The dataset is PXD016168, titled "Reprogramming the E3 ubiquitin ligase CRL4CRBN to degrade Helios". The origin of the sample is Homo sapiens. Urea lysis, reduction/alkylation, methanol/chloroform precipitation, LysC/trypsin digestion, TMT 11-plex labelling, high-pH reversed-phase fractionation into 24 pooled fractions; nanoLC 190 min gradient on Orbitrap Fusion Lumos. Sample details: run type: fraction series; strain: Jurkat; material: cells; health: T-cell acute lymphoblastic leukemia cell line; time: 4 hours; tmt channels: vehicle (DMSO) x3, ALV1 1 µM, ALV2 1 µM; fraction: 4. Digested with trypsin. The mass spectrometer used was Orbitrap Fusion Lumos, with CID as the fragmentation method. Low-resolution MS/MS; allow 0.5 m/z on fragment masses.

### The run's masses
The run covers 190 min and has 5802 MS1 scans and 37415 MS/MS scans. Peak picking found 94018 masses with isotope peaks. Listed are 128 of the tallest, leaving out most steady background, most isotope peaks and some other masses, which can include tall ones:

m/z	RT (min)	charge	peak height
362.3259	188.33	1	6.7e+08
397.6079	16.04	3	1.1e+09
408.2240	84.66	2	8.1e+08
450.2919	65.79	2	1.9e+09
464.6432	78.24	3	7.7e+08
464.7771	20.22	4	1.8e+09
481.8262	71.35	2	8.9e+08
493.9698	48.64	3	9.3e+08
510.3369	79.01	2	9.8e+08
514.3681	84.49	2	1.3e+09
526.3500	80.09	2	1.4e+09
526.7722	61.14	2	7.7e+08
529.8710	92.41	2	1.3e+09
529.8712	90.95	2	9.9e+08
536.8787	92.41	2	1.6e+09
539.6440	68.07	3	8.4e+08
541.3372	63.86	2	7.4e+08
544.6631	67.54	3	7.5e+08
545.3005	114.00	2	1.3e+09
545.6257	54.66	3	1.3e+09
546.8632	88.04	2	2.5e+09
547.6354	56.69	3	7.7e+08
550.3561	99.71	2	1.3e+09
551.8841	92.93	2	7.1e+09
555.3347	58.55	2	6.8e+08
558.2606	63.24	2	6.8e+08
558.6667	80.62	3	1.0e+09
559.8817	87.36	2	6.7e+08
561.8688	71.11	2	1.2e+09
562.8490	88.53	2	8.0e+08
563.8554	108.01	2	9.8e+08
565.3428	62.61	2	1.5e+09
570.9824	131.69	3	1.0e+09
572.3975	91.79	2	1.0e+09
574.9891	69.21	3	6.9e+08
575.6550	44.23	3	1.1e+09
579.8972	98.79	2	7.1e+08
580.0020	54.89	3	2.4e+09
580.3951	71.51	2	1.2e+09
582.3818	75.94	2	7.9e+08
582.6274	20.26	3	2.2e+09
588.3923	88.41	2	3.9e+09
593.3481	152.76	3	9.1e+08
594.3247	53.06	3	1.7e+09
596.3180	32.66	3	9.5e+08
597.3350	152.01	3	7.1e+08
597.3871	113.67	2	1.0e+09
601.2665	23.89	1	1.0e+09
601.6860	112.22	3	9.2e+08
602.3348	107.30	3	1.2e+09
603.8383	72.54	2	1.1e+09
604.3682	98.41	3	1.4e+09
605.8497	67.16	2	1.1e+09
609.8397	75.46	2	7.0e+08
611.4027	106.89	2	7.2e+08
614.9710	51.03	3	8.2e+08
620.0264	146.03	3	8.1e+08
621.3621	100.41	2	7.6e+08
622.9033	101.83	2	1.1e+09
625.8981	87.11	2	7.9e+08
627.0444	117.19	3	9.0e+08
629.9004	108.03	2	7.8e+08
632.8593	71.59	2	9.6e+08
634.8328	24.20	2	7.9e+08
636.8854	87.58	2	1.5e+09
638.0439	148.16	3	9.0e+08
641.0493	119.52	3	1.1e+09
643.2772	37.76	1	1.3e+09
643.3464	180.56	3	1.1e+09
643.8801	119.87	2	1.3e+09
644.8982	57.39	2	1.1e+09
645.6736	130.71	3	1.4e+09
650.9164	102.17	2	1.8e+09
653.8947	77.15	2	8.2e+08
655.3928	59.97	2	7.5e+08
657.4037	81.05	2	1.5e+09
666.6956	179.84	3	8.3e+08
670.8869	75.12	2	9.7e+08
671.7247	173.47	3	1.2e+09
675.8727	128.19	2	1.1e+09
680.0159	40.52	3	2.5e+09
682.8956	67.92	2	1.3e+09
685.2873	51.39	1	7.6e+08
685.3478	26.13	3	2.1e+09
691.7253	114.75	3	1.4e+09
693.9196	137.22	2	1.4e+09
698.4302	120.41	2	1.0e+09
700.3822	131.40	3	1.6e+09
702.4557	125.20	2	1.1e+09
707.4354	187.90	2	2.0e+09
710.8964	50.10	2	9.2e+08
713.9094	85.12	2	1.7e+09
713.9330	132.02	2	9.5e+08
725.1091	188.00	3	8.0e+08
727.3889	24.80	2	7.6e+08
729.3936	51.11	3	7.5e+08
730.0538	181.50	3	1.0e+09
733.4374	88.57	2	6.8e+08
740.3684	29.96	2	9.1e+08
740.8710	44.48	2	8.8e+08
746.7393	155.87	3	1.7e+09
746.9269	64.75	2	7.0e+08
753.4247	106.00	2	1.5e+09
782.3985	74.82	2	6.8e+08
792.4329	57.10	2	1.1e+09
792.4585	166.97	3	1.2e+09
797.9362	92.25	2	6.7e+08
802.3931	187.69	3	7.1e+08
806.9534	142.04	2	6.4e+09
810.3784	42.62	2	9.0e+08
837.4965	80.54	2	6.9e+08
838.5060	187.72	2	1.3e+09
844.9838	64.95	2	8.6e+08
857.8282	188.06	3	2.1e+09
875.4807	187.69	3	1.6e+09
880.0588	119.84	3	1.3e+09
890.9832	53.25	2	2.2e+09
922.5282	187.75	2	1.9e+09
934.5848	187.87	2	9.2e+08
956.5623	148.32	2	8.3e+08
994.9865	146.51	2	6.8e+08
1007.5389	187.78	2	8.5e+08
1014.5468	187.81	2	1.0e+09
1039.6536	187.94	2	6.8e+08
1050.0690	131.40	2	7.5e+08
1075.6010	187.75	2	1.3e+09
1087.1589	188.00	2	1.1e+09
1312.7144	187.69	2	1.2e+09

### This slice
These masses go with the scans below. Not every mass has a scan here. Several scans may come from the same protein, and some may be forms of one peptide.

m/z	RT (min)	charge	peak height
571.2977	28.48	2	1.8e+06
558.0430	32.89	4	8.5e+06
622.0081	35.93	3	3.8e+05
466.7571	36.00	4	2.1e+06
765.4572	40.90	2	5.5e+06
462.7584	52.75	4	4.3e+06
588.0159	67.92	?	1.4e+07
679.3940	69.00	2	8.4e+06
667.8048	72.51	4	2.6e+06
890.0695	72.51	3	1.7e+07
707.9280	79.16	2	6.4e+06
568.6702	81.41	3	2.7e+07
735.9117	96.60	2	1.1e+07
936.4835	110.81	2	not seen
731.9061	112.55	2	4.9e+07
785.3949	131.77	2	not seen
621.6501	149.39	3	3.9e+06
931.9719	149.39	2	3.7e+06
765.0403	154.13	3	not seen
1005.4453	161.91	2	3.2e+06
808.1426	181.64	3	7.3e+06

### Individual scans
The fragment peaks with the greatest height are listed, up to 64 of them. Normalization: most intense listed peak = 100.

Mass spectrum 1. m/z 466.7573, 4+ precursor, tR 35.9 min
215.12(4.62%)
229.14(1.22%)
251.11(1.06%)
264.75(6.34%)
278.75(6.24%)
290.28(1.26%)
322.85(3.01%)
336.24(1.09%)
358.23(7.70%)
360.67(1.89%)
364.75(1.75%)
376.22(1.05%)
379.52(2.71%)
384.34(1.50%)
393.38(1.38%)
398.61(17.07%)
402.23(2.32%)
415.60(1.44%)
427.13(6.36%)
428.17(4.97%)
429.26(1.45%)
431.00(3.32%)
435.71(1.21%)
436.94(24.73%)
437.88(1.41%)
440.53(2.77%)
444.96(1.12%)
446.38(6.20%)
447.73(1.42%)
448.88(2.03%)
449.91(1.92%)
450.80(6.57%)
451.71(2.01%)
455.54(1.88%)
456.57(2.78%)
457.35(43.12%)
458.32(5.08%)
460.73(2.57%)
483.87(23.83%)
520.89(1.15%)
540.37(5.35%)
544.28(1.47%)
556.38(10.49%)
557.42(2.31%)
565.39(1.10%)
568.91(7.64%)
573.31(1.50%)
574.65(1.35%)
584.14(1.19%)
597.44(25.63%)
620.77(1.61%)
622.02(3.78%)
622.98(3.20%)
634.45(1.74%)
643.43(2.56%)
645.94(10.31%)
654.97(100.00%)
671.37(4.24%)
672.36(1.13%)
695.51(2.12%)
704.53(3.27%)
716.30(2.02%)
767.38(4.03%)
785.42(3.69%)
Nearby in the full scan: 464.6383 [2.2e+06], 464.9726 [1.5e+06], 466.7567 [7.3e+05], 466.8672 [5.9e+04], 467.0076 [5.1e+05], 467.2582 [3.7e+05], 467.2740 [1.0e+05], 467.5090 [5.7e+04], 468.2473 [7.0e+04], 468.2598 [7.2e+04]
ID: (tmt)-QVVDGGIIHHISGM(ox)R - high, 99%
What each peak is:
716.30,y6
483.87,y8²⁺
540.37,y9²⁺
568.91,y10²⁺
597.44,y11²⁺
398.61,y11³⁺
654.97,y12²⁺
436.94,y12³⁺
704.53,y13²⁺
358.23,b1
457.35,b2
556.38,b3
671.37,b4
785.42,b6
645.94,y12-H2O²⁺
767.38,b6-H2O
458.32,b2 13C
557.42,b3 13C
672.36,b4 13C

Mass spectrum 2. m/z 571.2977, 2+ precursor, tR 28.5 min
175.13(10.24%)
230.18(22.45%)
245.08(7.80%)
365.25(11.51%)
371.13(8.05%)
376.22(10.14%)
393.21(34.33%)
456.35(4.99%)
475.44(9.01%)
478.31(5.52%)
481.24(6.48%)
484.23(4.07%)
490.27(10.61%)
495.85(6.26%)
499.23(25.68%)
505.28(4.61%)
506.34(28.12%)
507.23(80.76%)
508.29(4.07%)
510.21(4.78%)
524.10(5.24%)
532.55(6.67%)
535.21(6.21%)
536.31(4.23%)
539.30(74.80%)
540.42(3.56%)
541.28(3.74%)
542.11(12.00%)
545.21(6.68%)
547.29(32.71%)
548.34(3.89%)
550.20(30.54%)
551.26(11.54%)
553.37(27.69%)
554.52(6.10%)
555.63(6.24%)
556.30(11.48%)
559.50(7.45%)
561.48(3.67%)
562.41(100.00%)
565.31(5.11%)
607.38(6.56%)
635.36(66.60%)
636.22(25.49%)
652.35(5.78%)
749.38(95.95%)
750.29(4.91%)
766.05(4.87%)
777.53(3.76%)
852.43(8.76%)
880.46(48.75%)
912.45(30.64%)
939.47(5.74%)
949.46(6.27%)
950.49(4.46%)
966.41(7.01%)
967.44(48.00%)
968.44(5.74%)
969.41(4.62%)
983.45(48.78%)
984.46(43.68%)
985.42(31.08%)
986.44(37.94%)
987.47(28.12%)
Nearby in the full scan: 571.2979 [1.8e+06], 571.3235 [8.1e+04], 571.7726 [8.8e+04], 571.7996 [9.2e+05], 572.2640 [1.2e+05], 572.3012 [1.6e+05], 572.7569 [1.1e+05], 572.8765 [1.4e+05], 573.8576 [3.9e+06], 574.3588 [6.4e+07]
ID: (tmt)-YIENMSR - high, 99%
What each peak is:
175.13,y1
507.23,y4
749.38,y6
506.34,b2
635.36,b3
880.46,b5
967.44,b6
376.22,y3-NH3
490.27,y4-NH3
949.46,b6-H2O
365.25,a1
478.31,a2
607.38,a3
852.43,a5
939.47,a6
393.21,y3 or b1
562.41,p-H2O²⁺
508.29,y4 13C
750.29,y6 13C
968.44,b6 13C

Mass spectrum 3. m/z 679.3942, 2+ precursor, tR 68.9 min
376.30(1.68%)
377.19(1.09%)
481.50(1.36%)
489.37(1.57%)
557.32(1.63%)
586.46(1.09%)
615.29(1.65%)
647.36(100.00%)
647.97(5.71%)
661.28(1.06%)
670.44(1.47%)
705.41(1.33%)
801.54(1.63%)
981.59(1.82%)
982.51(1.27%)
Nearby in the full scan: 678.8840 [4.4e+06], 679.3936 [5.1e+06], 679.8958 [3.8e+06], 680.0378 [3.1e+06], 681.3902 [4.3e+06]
ID: (tmt)-M(ox)YISELK(tmt) - fairly high, 90%
What each peak is:
376.30,y1
489.37,y2

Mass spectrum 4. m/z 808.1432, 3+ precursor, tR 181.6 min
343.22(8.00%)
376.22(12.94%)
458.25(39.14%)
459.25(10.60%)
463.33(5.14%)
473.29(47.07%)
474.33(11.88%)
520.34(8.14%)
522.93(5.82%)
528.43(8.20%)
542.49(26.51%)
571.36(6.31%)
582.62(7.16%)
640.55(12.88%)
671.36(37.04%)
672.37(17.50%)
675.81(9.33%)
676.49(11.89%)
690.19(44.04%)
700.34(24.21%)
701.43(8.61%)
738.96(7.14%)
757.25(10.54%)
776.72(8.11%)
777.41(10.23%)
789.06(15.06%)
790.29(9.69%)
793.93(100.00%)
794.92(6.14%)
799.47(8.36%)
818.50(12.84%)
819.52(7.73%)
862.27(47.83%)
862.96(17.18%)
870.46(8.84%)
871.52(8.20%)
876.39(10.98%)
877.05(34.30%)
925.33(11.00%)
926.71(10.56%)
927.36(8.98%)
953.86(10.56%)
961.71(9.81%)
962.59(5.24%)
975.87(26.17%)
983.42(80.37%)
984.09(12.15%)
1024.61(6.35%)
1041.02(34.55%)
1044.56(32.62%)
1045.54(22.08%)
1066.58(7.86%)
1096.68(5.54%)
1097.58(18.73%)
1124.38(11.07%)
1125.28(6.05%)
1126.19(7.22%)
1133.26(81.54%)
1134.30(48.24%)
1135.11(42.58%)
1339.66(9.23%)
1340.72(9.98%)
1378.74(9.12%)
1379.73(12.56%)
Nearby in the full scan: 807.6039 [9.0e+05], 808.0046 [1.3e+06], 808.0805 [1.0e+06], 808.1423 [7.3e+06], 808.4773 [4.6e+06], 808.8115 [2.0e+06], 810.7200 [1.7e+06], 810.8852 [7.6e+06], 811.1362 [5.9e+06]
ID: (tmt)-LDLEGIGRPVVPEFPTPK(tmt) - high, 99%
What each peak is:
376.22,y1
473.29,y2
671.36,y4
818.50,y5
1044.56,y7
522.93,y7²⁺
1339.66,y10
777.41,y12²⁺
862.27,y14²⁺
926.71,y15²⁺
983.42,y16²⁺
1041.02,y17²⁺
343.22,b1
458.25,b2
571.36,b3
700.34,b4
757.25,b5
870.46,b6
927.36,b7
542.49,b8²⁺
640.55,b10²⁺
1378.74,b11
690.19,b11²⁺
876.39,b14²⁺
925.33,b15²⁺
975.87,b16²⁺
1066.58,b8-NH3
793.93,b13-H2O²⁺
459.25,b2 13C
474.33,y2 13C
672.37,y4 13C
701.43,b4 13C
819.52,y5 13C
1045.54,y7 13C

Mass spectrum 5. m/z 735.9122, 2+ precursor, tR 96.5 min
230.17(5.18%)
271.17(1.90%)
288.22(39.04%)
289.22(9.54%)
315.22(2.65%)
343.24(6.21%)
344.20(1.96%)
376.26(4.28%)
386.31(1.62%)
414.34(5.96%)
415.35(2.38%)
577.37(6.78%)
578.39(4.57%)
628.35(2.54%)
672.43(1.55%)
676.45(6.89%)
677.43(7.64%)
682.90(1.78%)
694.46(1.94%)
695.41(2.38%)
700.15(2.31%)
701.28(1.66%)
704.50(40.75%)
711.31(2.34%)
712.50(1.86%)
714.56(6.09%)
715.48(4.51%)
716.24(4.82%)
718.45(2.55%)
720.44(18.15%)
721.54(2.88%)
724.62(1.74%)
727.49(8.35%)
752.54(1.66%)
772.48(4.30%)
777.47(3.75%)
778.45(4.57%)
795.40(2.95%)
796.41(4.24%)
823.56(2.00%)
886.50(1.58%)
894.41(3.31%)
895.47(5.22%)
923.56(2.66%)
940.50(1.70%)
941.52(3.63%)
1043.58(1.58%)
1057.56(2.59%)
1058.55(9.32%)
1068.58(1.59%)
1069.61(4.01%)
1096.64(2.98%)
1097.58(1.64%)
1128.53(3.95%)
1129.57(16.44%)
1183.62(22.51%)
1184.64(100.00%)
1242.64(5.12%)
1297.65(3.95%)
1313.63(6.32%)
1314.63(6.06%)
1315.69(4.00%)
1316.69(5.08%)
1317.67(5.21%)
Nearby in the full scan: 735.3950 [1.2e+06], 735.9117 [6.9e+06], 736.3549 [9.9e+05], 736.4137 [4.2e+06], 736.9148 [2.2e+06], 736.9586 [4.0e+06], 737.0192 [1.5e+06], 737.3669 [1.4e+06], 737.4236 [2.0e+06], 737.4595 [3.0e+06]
ID: (tmt)-LAYVTYQDIR - high, 99%
What each peak is:
288.22,y2
795.40,y6
894.41,y7
1057.56,y8
1128.53,y9
343.24,b1
414.34,b2
577.37,b3
1068.58,b7
1183.62,b8
677.43,y5-NH3
778.45,y6-NH3
923.56,b6-NH3
315.22,a1

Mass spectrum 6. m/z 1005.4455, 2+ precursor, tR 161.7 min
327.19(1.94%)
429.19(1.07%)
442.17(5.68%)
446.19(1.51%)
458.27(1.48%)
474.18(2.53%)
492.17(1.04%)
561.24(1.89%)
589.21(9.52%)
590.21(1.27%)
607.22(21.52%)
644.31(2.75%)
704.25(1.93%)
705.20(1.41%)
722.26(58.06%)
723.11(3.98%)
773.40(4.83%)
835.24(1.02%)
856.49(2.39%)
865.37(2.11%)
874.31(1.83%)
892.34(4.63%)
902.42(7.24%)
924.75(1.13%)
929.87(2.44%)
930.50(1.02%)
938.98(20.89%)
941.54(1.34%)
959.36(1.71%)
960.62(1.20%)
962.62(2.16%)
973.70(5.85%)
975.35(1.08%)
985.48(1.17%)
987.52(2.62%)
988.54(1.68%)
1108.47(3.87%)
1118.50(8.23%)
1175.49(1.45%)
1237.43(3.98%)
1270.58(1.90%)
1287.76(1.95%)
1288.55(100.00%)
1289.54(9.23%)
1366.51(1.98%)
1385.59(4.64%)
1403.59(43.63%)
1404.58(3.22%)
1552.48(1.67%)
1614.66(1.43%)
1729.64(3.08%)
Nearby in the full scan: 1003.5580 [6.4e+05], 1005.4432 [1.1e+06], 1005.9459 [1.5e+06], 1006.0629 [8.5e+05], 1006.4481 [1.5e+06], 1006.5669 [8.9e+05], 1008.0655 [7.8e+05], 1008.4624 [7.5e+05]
ID: (tmt)-EVWEETDGLDPNDFD - high, 99%
What each peak is:
607.22,y5
722.26,y6
892.34,y8
1108.47,y10
1237.43,y11
458.27,b2
644.31,b3
773.40,b4
902.42,b5
1118.50,b7
1175.49,b8
1288.55,b9
1403.59,b10
1729.64,b13
589.21,y5-H2O
985.48,b6-H2O
1270.58,b9-H2O
1385.59,b10-H2O
723.11,y6 13C
1289.54,b9 13C
1404.58,b10 13C

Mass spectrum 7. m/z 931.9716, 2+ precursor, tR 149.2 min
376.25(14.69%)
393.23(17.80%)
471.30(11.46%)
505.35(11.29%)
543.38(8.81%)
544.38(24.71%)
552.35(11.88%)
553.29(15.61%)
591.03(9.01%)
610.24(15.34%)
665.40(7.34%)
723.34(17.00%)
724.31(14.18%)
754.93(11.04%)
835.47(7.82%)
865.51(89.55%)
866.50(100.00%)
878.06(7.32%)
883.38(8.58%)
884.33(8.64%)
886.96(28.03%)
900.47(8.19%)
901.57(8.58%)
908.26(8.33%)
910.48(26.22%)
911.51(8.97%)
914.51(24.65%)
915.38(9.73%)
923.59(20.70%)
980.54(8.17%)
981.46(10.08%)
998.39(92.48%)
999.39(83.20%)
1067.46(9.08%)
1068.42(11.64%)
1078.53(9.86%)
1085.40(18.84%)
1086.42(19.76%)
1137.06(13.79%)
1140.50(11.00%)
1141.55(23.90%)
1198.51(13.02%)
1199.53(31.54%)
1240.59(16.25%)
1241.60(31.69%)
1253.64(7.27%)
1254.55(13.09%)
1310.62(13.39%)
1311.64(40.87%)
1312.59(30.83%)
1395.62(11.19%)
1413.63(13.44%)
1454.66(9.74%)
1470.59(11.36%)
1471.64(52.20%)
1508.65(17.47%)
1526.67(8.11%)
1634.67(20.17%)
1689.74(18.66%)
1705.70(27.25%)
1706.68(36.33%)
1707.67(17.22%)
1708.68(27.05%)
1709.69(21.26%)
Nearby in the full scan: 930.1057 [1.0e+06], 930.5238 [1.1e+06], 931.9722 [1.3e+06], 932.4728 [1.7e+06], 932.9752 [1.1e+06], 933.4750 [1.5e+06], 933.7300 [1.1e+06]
ID: (tmt)-YC(cam)GLC(cam)DSIITIYR - high, 99%
What each peak is:
552.35,y4
665.40,y5
865.51,y7
980.54,y8
1140.50,y9
1253.64,y10
1310.62,y11
1470.59,y12
393.23,b1
553.29,b2
610.24,b3
723.34,b4
883.38,b5
998.39,b6
1085.40,b7
1198.51,b8
1311.64,b9
1067.46,b7-H2O
1312.59,b9 13C

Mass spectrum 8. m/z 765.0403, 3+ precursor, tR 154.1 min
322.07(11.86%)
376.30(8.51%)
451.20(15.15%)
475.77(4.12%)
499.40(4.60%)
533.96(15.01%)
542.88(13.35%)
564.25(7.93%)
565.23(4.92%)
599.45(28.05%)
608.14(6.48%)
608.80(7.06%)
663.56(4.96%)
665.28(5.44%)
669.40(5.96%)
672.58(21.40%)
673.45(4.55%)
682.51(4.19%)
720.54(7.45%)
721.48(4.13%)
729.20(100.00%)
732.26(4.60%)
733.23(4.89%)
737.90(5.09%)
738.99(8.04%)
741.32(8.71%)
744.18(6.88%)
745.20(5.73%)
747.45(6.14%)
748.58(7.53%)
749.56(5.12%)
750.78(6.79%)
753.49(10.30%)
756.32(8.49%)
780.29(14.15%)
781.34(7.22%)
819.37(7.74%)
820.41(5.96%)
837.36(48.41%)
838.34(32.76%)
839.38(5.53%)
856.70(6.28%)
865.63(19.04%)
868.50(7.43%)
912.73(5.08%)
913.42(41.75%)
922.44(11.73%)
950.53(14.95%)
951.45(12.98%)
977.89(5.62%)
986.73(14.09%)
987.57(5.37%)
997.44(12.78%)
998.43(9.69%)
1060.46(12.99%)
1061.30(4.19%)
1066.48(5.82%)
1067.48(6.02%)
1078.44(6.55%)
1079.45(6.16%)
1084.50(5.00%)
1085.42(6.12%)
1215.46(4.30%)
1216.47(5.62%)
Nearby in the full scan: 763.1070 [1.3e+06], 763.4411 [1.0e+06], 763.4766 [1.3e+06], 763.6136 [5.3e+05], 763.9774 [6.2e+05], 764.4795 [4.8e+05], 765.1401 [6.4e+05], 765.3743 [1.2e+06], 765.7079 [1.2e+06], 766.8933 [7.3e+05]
ID: (tmt)-M(ox)SQYLESMQIGDTIEFR - high, 99%
What each peak is:
322.07,y2
451.20,y3
665.28,y5
780.29,y6
837.36,y7
950.53,y8
475.77,y8²⁺
1078.44,y9
868.50,b5
997.44,b6
1084.50,b7
542.88,b7²⁺
1215.46,b8
672.58,b9²⁺
729.20,b10²⁺
865.63,b13²⁺
922.44,b14²⁺
986.73,b15²⁺
819.37,y7-H2O
1066.48,b7-H2O
1067.48,b7-NH3
599.45,b8-H2O²⁺
913.42,b14-H2O²⁺
1060.46,b16²⁺ or y9-H2O
781.34,y6 13C
838.34,y7 13C
998.43,b6 13C

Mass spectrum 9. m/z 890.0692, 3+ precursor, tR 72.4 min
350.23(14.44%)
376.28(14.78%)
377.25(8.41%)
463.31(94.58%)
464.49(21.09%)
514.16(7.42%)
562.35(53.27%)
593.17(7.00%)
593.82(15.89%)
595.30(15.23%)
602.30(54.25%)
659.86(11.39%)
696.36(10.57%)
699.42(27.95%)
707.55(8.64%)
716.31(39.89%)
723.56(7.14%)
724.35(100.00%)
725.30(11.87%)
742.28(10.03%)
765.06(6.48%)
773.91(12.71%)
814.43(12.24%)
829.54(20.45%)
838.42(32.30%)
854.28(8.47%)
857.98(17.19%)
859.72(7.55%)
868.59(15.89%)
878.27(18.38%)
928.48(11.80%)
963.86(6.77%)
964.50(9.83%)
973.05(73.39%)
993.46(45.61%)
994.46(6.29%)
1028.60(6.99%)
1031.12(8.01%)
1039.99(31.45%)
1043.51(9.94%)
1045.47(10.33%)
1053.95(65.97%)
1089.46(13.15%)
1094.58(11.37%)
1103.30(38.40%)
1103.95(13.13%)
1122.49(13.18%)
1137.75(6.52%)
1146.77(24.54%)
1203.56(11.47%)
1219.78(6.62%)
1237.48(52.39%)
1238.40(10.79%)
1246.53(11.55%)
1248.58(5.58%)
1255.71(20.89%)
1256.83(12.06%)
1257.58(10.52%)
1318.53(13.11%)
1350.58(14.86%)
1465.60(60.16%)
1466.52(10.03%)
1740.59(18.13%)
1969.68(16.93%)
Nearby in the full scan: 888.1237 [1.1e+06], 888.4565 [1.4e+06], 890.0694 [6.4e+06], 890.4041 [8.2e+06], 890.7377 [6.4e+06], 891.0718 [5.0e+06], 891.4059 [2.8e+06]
ID: (tmt)-FSMEPGDEDLDC(cam)DNDHVSK(tmt) - high, 99%
What each peak is:
376.28,y1
463.31,y2
562.35,y3
699.42,y4
350.23,y4²⁺
814.43,y5
928.48,y6
1043.51,y7
1203.56,y8
602.30,y8²⁺
1318.53,y9
659.86,y9²⁺
716.31,y10²⁺
773.91,y11²⁺
838.42,y12²⁺
973.05,y15²⁺
595.30,b3
724.35,b4
878.27,b6
993.46,b7
1122.49,b8
1237.48,b9
1350.58,b10
1465.60,b11
1740.59,b13
1969.68,b15
1053.95,b16²⁺
707.55,y10-H2O²⁺
829.54,y12-H2O²⁺
963.86,y15-H2O²⁺
1028.60,y16-H2O²⁺
696.36,a4
1103.30,b17²⁺ or y17²⁺
1146.77,y18²⁺ or b18²⁺
464.49,y2 13C
725.30,b4 13C
994.46,b7 13C
1238.40,b9 13C
1466.52,b11 13C

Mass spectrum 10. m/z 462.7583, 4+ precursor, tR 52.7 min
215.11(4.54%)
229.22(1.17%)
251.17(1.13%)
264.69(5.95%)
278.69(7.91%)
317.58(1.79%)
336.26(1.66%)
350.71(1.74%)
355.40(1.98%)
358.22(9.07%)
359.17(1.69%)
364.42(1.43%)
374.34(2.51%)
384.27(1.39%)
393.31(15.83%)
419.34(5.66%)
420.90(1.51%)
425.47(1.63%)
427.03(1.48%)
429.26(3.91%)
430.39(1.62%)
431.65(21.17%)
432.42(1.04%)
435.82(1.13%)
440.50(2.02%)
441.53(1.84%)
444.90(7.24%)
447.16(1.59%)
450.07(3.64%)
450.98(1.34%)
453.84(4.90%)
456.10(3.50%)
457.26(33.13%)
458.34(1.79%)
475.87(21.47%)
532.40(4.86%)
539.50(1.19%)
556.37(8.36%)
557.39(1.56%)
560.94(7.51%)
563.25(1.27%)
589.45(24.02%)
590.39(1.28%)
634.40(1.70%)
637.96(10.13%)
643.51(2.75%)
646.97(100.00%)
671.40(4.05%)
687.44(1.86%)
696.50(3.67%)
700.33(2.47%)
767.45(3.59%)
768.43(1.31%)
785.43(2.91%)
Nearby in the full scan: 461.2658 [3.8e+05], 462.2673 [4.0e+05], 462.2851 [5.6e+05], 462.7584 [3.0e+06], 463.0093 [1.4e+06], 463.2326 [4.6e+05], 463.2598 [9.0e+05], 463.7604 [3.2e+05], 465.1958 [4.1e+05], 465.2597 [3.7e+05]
Relative to scan 1, this peptide measures about 16.00 Da lighter. The peaks in common include scan 1's b1, b2, b3, b4 and b6. Shifted by that mass, divided by the ion's charge: that scan's y6 to 700.33, y8²⁺ to 475.87, y9²⁺ to 532.40, y10²⁺ to 560.94, y11²⁺ to 589.45.
ID: (tmt)-QVVDGGIIHHISGMR - high, 99%
What each peak is:
700.33,y6
419.34,y7²⁺
475.87,y8²⁺
532.40,y9²⁺
560.94,y10²⁺
589.45,y11²⁺
646.97,y12²⁺
431.65,y12³⁺
696.50,y13²⁺
358.22,b1
457.26,b2
556.37,b3
671.40,b4
785.43,b6
637.96,y12-H2O²⁺
767.45,b6-H2O
429.26,a2
393.31,y11³⁺ or b6²⁺
359.17,b1 13C
458.34,b2 13C
557.39,b3 13C
768.43,b6-H2O 13C

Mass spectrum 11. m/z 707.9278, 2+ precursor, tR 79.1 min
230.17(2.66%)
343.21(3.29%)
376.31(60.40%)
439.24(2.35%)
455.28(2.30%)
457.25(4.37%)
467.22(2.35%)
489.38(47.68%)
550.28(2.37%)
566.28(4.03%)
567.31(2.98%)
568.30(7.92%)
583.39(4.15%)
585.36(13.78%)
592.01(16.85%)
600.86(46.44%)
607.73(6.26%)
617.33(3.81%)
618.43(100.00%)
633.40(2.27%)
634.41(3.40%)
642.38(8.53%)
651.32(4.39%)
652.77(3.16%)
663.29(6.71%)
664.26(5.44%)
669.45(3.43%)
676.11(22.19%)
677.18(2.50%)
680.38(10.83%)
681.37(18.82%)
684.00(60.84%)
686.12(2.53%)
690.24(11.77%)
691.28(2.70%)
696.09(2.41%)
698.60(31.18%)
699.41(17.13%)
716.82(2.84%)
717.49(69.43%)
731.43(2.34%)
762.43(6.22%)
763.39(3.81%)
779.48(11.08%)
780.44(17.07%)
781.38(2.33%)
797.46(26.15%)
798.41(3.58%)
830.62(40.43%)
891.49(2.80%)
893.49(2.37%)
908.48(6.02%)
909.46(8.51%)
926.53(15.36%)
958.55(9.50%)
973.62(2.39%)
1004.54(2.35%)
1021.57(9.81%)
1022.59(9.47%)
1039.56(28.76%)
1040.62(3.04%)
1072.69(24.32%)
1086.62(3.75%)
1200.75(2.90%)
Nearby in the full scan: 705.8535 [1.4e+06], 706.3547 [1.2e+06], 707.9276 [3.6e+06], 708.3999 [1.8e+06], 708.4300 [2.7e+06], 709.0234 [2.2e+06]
ID: TLQNQLVELK(tmt) - high, 99%
What each peak is:
376.31,y1
489.38,y2
618.43,y3
717.49,y4
830.62,y5
958.55,y6
1072.69,y7
1200.75,y8
600.86,y8²⁺
343.21,b3
457.25,b4
585.36,b5
797.46,b7
926.53,b8
1039.56,b9
592.01,y8-H2O²⁺
439.24,b4-H2O
568.30,b5-NH3
680.38,b6-H2O
681.37,b6-NH3
779.48,b7-H2O
780.44,b7-NH3
908.48,b8-H2O
909.46,b8-NH3
1021.57,b9-H2O
781.38,b7-NH3 13C
798.41,b7 13C
1040.62,b9 13C

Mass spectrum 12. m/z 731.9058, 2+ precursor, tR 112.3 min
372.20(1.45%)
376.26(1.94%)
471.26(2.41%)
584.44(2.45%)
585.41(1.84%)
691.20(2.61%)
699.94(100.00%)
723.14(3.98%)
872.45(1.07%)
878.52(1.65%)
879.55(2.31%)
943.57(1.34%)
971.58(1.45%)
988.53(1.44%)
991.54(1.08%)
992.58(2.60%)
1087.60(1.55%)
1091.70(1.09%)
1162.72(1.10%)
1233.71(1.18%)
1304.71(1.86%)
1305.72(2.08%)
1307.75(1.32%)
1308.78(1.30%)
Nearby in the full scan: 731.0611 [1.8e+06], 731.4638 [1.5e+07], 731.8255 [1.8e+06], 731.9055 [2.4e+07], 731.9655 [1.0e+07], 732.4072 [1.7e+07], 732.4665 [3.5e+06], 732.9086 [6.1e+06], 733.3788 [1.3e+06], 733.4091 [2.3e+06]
ID: (tmt)-TLNQWVM(ox)GIR - low, 60%
What each peak is:
872.45,b5
971.58,b6
723.14,p-H2O²⁺

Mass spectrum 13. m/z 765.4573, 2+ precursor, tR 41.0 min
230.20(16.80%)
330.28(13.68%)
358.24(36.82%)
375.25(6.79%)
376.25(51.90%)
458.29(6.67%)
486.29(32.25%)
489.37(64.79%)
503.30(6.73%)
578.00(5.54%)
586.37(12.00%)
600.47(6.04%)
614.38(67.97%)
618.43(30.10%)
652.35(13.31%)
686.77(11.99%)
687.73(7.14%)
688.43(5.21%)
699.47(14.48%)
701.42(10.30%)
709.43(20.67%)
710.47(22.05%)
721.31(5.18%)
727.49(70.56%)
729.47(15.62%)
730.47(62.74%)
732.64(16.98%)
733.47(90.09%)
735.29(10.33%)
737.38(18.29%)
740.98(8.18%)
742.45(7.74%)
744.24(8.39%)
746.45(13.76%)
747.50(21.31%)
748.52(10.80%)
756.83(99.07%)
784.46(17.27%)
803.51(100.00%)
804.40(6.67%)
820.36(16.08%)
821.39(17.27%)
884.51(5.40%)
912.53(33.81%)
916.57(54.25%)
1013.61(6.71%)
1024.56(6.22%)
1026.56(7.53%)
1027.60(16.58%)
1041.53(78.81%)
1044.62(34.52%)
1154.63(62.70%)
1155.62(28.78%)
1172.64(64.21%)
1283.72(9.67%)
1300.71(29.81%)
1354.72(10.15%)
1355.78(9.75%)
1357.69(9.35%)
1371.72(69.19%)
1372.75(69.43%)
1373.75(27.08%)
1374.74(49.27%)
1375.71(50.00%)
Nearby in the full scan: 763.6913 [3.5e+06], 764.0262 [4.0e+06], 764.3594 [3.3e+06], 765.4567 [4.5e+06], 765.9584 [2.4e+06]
ID: (tmt)-QQQLGQELK(tmt) - high, 99%
What each peak is:
376.25,y1
489.37,y2
618.43,y3
746.45,y4
803.51,y5
916.57,y6
1044.62,y7
1172.64,y8
358.24,b1
486.29,b2
614.38,b3
727.49,b4
784.46,b5
912.53,b6
1041.53,b7
1154.63,b8
600.47,y3-H2O
729.47,y4-NH3
1026.56,y7-H2O
1027.60,y7-NH3
709.43,b4-H2O
710.47,b4-NH3
1024.56,b7-NH3
330.28,a1
458.29,a2
586.37,a3
699.47,a4
884.51,a6
1013.61,a7
756.83,p-H2O²⁺
804.40,y5 13C

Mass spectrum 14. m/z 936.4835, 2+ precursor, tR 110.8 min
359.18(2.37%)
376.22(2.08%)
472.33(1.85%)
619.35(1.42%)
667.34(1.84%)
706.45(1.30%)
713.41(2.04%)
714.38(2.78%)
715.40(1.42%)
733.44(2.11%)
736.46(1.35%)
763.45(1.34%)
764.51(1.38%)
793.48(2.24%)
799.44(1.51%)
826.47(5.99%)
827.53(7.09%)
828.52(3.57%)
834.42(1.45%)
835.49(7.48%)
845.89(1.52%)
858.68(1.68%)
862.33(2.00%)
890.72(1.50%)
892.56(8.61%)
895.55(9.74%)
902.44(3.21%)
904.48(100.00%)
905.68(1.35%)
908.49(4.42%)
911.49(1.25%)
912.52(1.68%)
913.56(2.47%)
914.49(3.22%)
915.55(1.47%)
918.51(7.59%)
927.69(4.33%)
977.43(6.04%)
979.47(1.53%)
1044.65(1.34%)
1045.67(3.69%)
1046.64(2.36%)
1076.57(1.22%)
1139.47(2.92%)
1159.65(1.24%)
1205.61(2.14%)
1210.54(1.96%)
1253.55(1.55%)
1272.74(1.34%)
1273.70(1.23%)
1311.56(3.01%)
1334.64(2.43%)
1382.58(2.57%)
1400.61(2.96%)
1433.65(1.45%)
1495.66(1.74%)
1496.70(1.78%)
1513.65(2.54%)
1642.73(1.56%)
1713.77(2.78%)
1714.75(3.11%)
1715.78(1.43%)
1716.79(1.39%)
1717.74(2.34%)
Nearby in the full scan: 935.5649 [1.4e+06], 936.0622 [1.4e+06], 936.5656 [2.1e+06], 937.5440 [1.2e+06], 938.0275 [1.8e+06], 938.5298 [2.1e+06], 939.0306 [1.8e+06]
ID: (tmt)-M(ox)LATAC(cam)WSGLC(cam)K(tmt) - fairly high, 90%
What each peak is:
376.22,y1
793.48,y5
1139.47,y7
1311.56,y9
1382.58,y10
733.44,b5
359.18,y1-NH3
1205.61,b9-H2O

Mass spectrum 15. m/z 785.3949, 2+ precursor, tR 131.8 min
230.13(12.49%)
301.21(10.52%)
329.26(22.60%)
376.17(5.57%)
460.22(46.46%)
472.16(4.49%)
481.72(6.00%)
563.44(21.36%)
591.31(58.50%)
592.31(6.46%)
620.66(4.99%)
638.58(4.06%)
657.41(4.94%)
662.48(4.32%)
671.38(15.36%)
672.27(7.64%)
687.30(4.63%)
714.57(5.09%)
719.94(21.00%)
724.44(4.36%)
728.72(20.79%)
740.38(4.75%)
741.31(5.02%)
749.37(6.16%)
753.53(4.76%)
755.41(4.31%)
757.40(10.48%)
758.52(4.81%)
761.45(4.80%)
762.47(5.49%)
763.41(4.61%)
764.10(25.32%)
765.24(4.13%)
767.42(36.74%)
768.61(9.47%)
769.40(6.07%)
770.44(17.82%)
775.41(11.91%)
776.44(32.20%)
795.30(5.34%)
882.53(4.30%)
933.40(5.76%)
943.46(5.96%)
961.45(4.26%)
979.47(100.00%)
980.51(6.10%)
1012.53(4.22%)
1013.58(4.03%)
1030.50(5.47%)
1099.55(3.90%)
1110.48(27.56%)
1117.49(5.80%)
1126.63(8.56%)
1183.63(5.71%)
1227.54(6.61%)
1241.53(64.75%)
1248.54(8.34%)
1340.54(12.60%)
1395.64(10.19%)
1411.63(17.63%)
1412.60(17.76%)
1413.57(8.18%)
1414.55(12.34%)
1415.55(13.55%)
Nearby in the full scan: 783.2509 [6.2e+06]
ID: (tmt)-VMMPSPASSMFR - high, 99%
What each peak is:
795.30,y7
882.53,y8
979.47,y9
1110.48,y10
1241.53,y11
329.26,b1
460.22,b2
591.31,b3
775.41,b5
943.46,b7
1030.50,b8
1117.49,b9
1248.54,b10
1395.64,b11
961.45,y9-H2O
671.38,b4-NH3
757.40,b5-H2O
1012.53,b8-H2O
1099.55,b9-H2O
301.21,a1
563.44,a3
776.44,p-H2O²⁺
592.31,b3 13C
672.27,b4-NH3 13C
758.52,b5-H2O 13C
980.51,y9 13C

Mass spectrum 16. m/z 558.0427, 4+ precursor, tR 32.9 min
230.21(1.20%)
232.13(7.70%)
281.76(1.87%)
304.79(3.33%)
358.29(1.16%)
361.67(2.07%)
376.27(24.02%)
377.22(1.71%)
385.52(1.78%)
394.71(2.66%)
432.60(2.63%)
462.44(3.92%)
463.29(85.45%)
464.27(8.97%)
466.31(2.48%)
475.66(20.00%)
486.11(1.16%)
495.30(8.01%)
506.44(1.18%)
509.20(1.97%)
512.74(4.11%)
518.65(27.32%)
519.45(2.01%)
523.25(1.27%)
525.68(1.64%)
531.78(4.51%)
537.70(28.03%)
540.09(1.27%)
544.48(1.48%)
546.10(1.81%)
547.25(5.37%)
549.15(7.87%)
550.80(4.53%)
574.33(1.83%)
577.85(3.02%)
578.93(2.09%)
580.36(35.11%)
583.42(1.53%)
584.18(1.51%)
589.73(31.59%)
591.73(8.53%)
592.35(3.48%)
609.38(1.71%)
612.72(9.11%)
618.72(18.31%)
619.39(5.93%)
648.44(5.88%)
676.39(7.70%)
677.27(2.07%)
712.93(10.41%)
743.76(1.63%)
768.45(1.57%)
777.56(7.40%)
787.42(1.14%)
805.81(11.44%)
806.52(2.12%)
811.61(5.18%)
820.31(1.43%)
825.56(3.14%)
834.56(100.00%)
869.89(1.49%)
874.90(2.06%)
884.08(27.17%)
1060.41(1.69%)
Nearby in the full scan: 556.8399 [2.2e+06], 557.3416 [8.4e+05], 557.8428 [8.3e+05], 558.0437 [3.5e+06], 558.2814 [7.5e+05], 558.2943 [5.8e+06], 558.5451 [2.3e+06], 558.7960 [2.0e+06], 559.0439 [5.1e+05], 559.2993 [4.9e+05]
ID: (tmt)-QHLNC(cam)YHLEEGGVSK(tmt) - high, 99%
What each peak is:
376.27,y1
463.29,y2
232.13,y2²⁺
619.39,y4
676.39,y5
811.61,y12²⁺
495.30,b2
304.79,b3²⁺
361.67,b4²⁺
591.73,b7²⁺
648.44,b8²⁺
712.93,b9²⁺
475.66,b9³⁺
777.56,b10²⁺
518.65,b10³⁺
805.81,b11²⁺
537.70,b11³⁺
834.56,b12²⁺
884.08,b13²⁺
589.73,b13³⁺
825.56,b12-H2O²⁺
874.90,b13-H2O²⁺
580.36,a3
618.72,b14³⁺ or y14-H2O³⁺
377.22,y1 13C
464.27,y2 13C
677.27,y5 13C

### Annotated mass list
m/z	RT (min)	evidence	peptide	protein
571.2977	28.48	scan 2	(tmt)-YIENMSR	PHF6
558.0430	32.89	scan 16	(tmt)-QHLNC(cam)YHLEEGGVSK(tmt)	ZNF131
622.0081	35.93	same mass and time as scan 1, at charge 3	(tmt)-QVVDGGIIHHISGM(ox)R	MACF1
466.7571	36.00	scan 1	(tmt)-QVVDGGIIHHISGM(ox)R	MACF1
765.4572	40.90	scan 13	(tmt)-QQQLGQELK(tmt)	E2F2
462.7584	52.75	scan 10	(tmt)-QVVDGGIIHHISGMR	MACF1
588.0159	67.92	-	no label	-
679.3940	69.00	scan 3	(tmt)-M(ox)YISELK(tmt)	MACF1
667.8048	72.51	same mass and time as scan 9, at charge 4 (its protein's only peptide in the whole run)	(tmt)-FSMEPGDEDLDC(cam)DNDHVSK(tmt)	VGLL4 (rests on one peptide)
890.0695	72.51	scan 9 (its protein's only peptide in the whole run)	(tmt)-FSMEPGDEDLDC(cam)DNDHVSK(tmt)	VGLL4 (rests on one peptide)
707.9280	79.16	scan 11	TLQNQLVELK(tmt)	MACF1
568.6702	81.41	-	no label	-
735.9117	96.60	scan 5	(tmt)-LAYVTYQDIR	E2F2 (or a close relative)
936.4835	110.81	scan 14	(tmt)-M(ox)LATAC(cam)WSGLC(cam)K(tmt)	PRPF4
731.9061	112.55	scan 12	(tmt)-TLNQWVM(ox)GIR (uncertain)	APBB1IP, if the peptide is right
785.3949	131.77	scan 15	(tmt)-VMMPSPASSMFR	YY1AP1
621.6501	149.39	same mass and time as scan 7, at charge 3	(tmt)-YC(cam)GLC(cam)DSIITIYR	MTCH2
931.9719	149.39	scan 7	(tmt)-YC(cam)GLC(cam)DSIITIYR	MTCH2
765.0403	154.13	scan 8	(tmt)-M(ox)SQYLESMQIGDTIEFR	CYB5R3
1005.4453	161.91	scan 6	(tmt)-EVWEETDGLDPNDFD	NUCB2
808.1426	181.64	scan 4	(tmt)-LDLEGIGRPVVPEFPTPK(tmt)	E2F2

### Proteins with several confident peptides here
- Scans 1, 3, 10 and 11: 3 peptides of Microtubule-actin cross-linking factor 1, isoforms 1/2/3/4/5 (MACF1, Q9UPN3). These scans cover residues 1048-1054, 2506-2520 and 4877-4886 of its 7388 residues.
- Scans 4, 5 and 13: 3 peptides of Transcription factor E2F2 (E2F2, Q14209). These scans cover residues 89-106, 207-215 and 247-256 of its 437 residues. 1 of the peptides could also come from a close relative.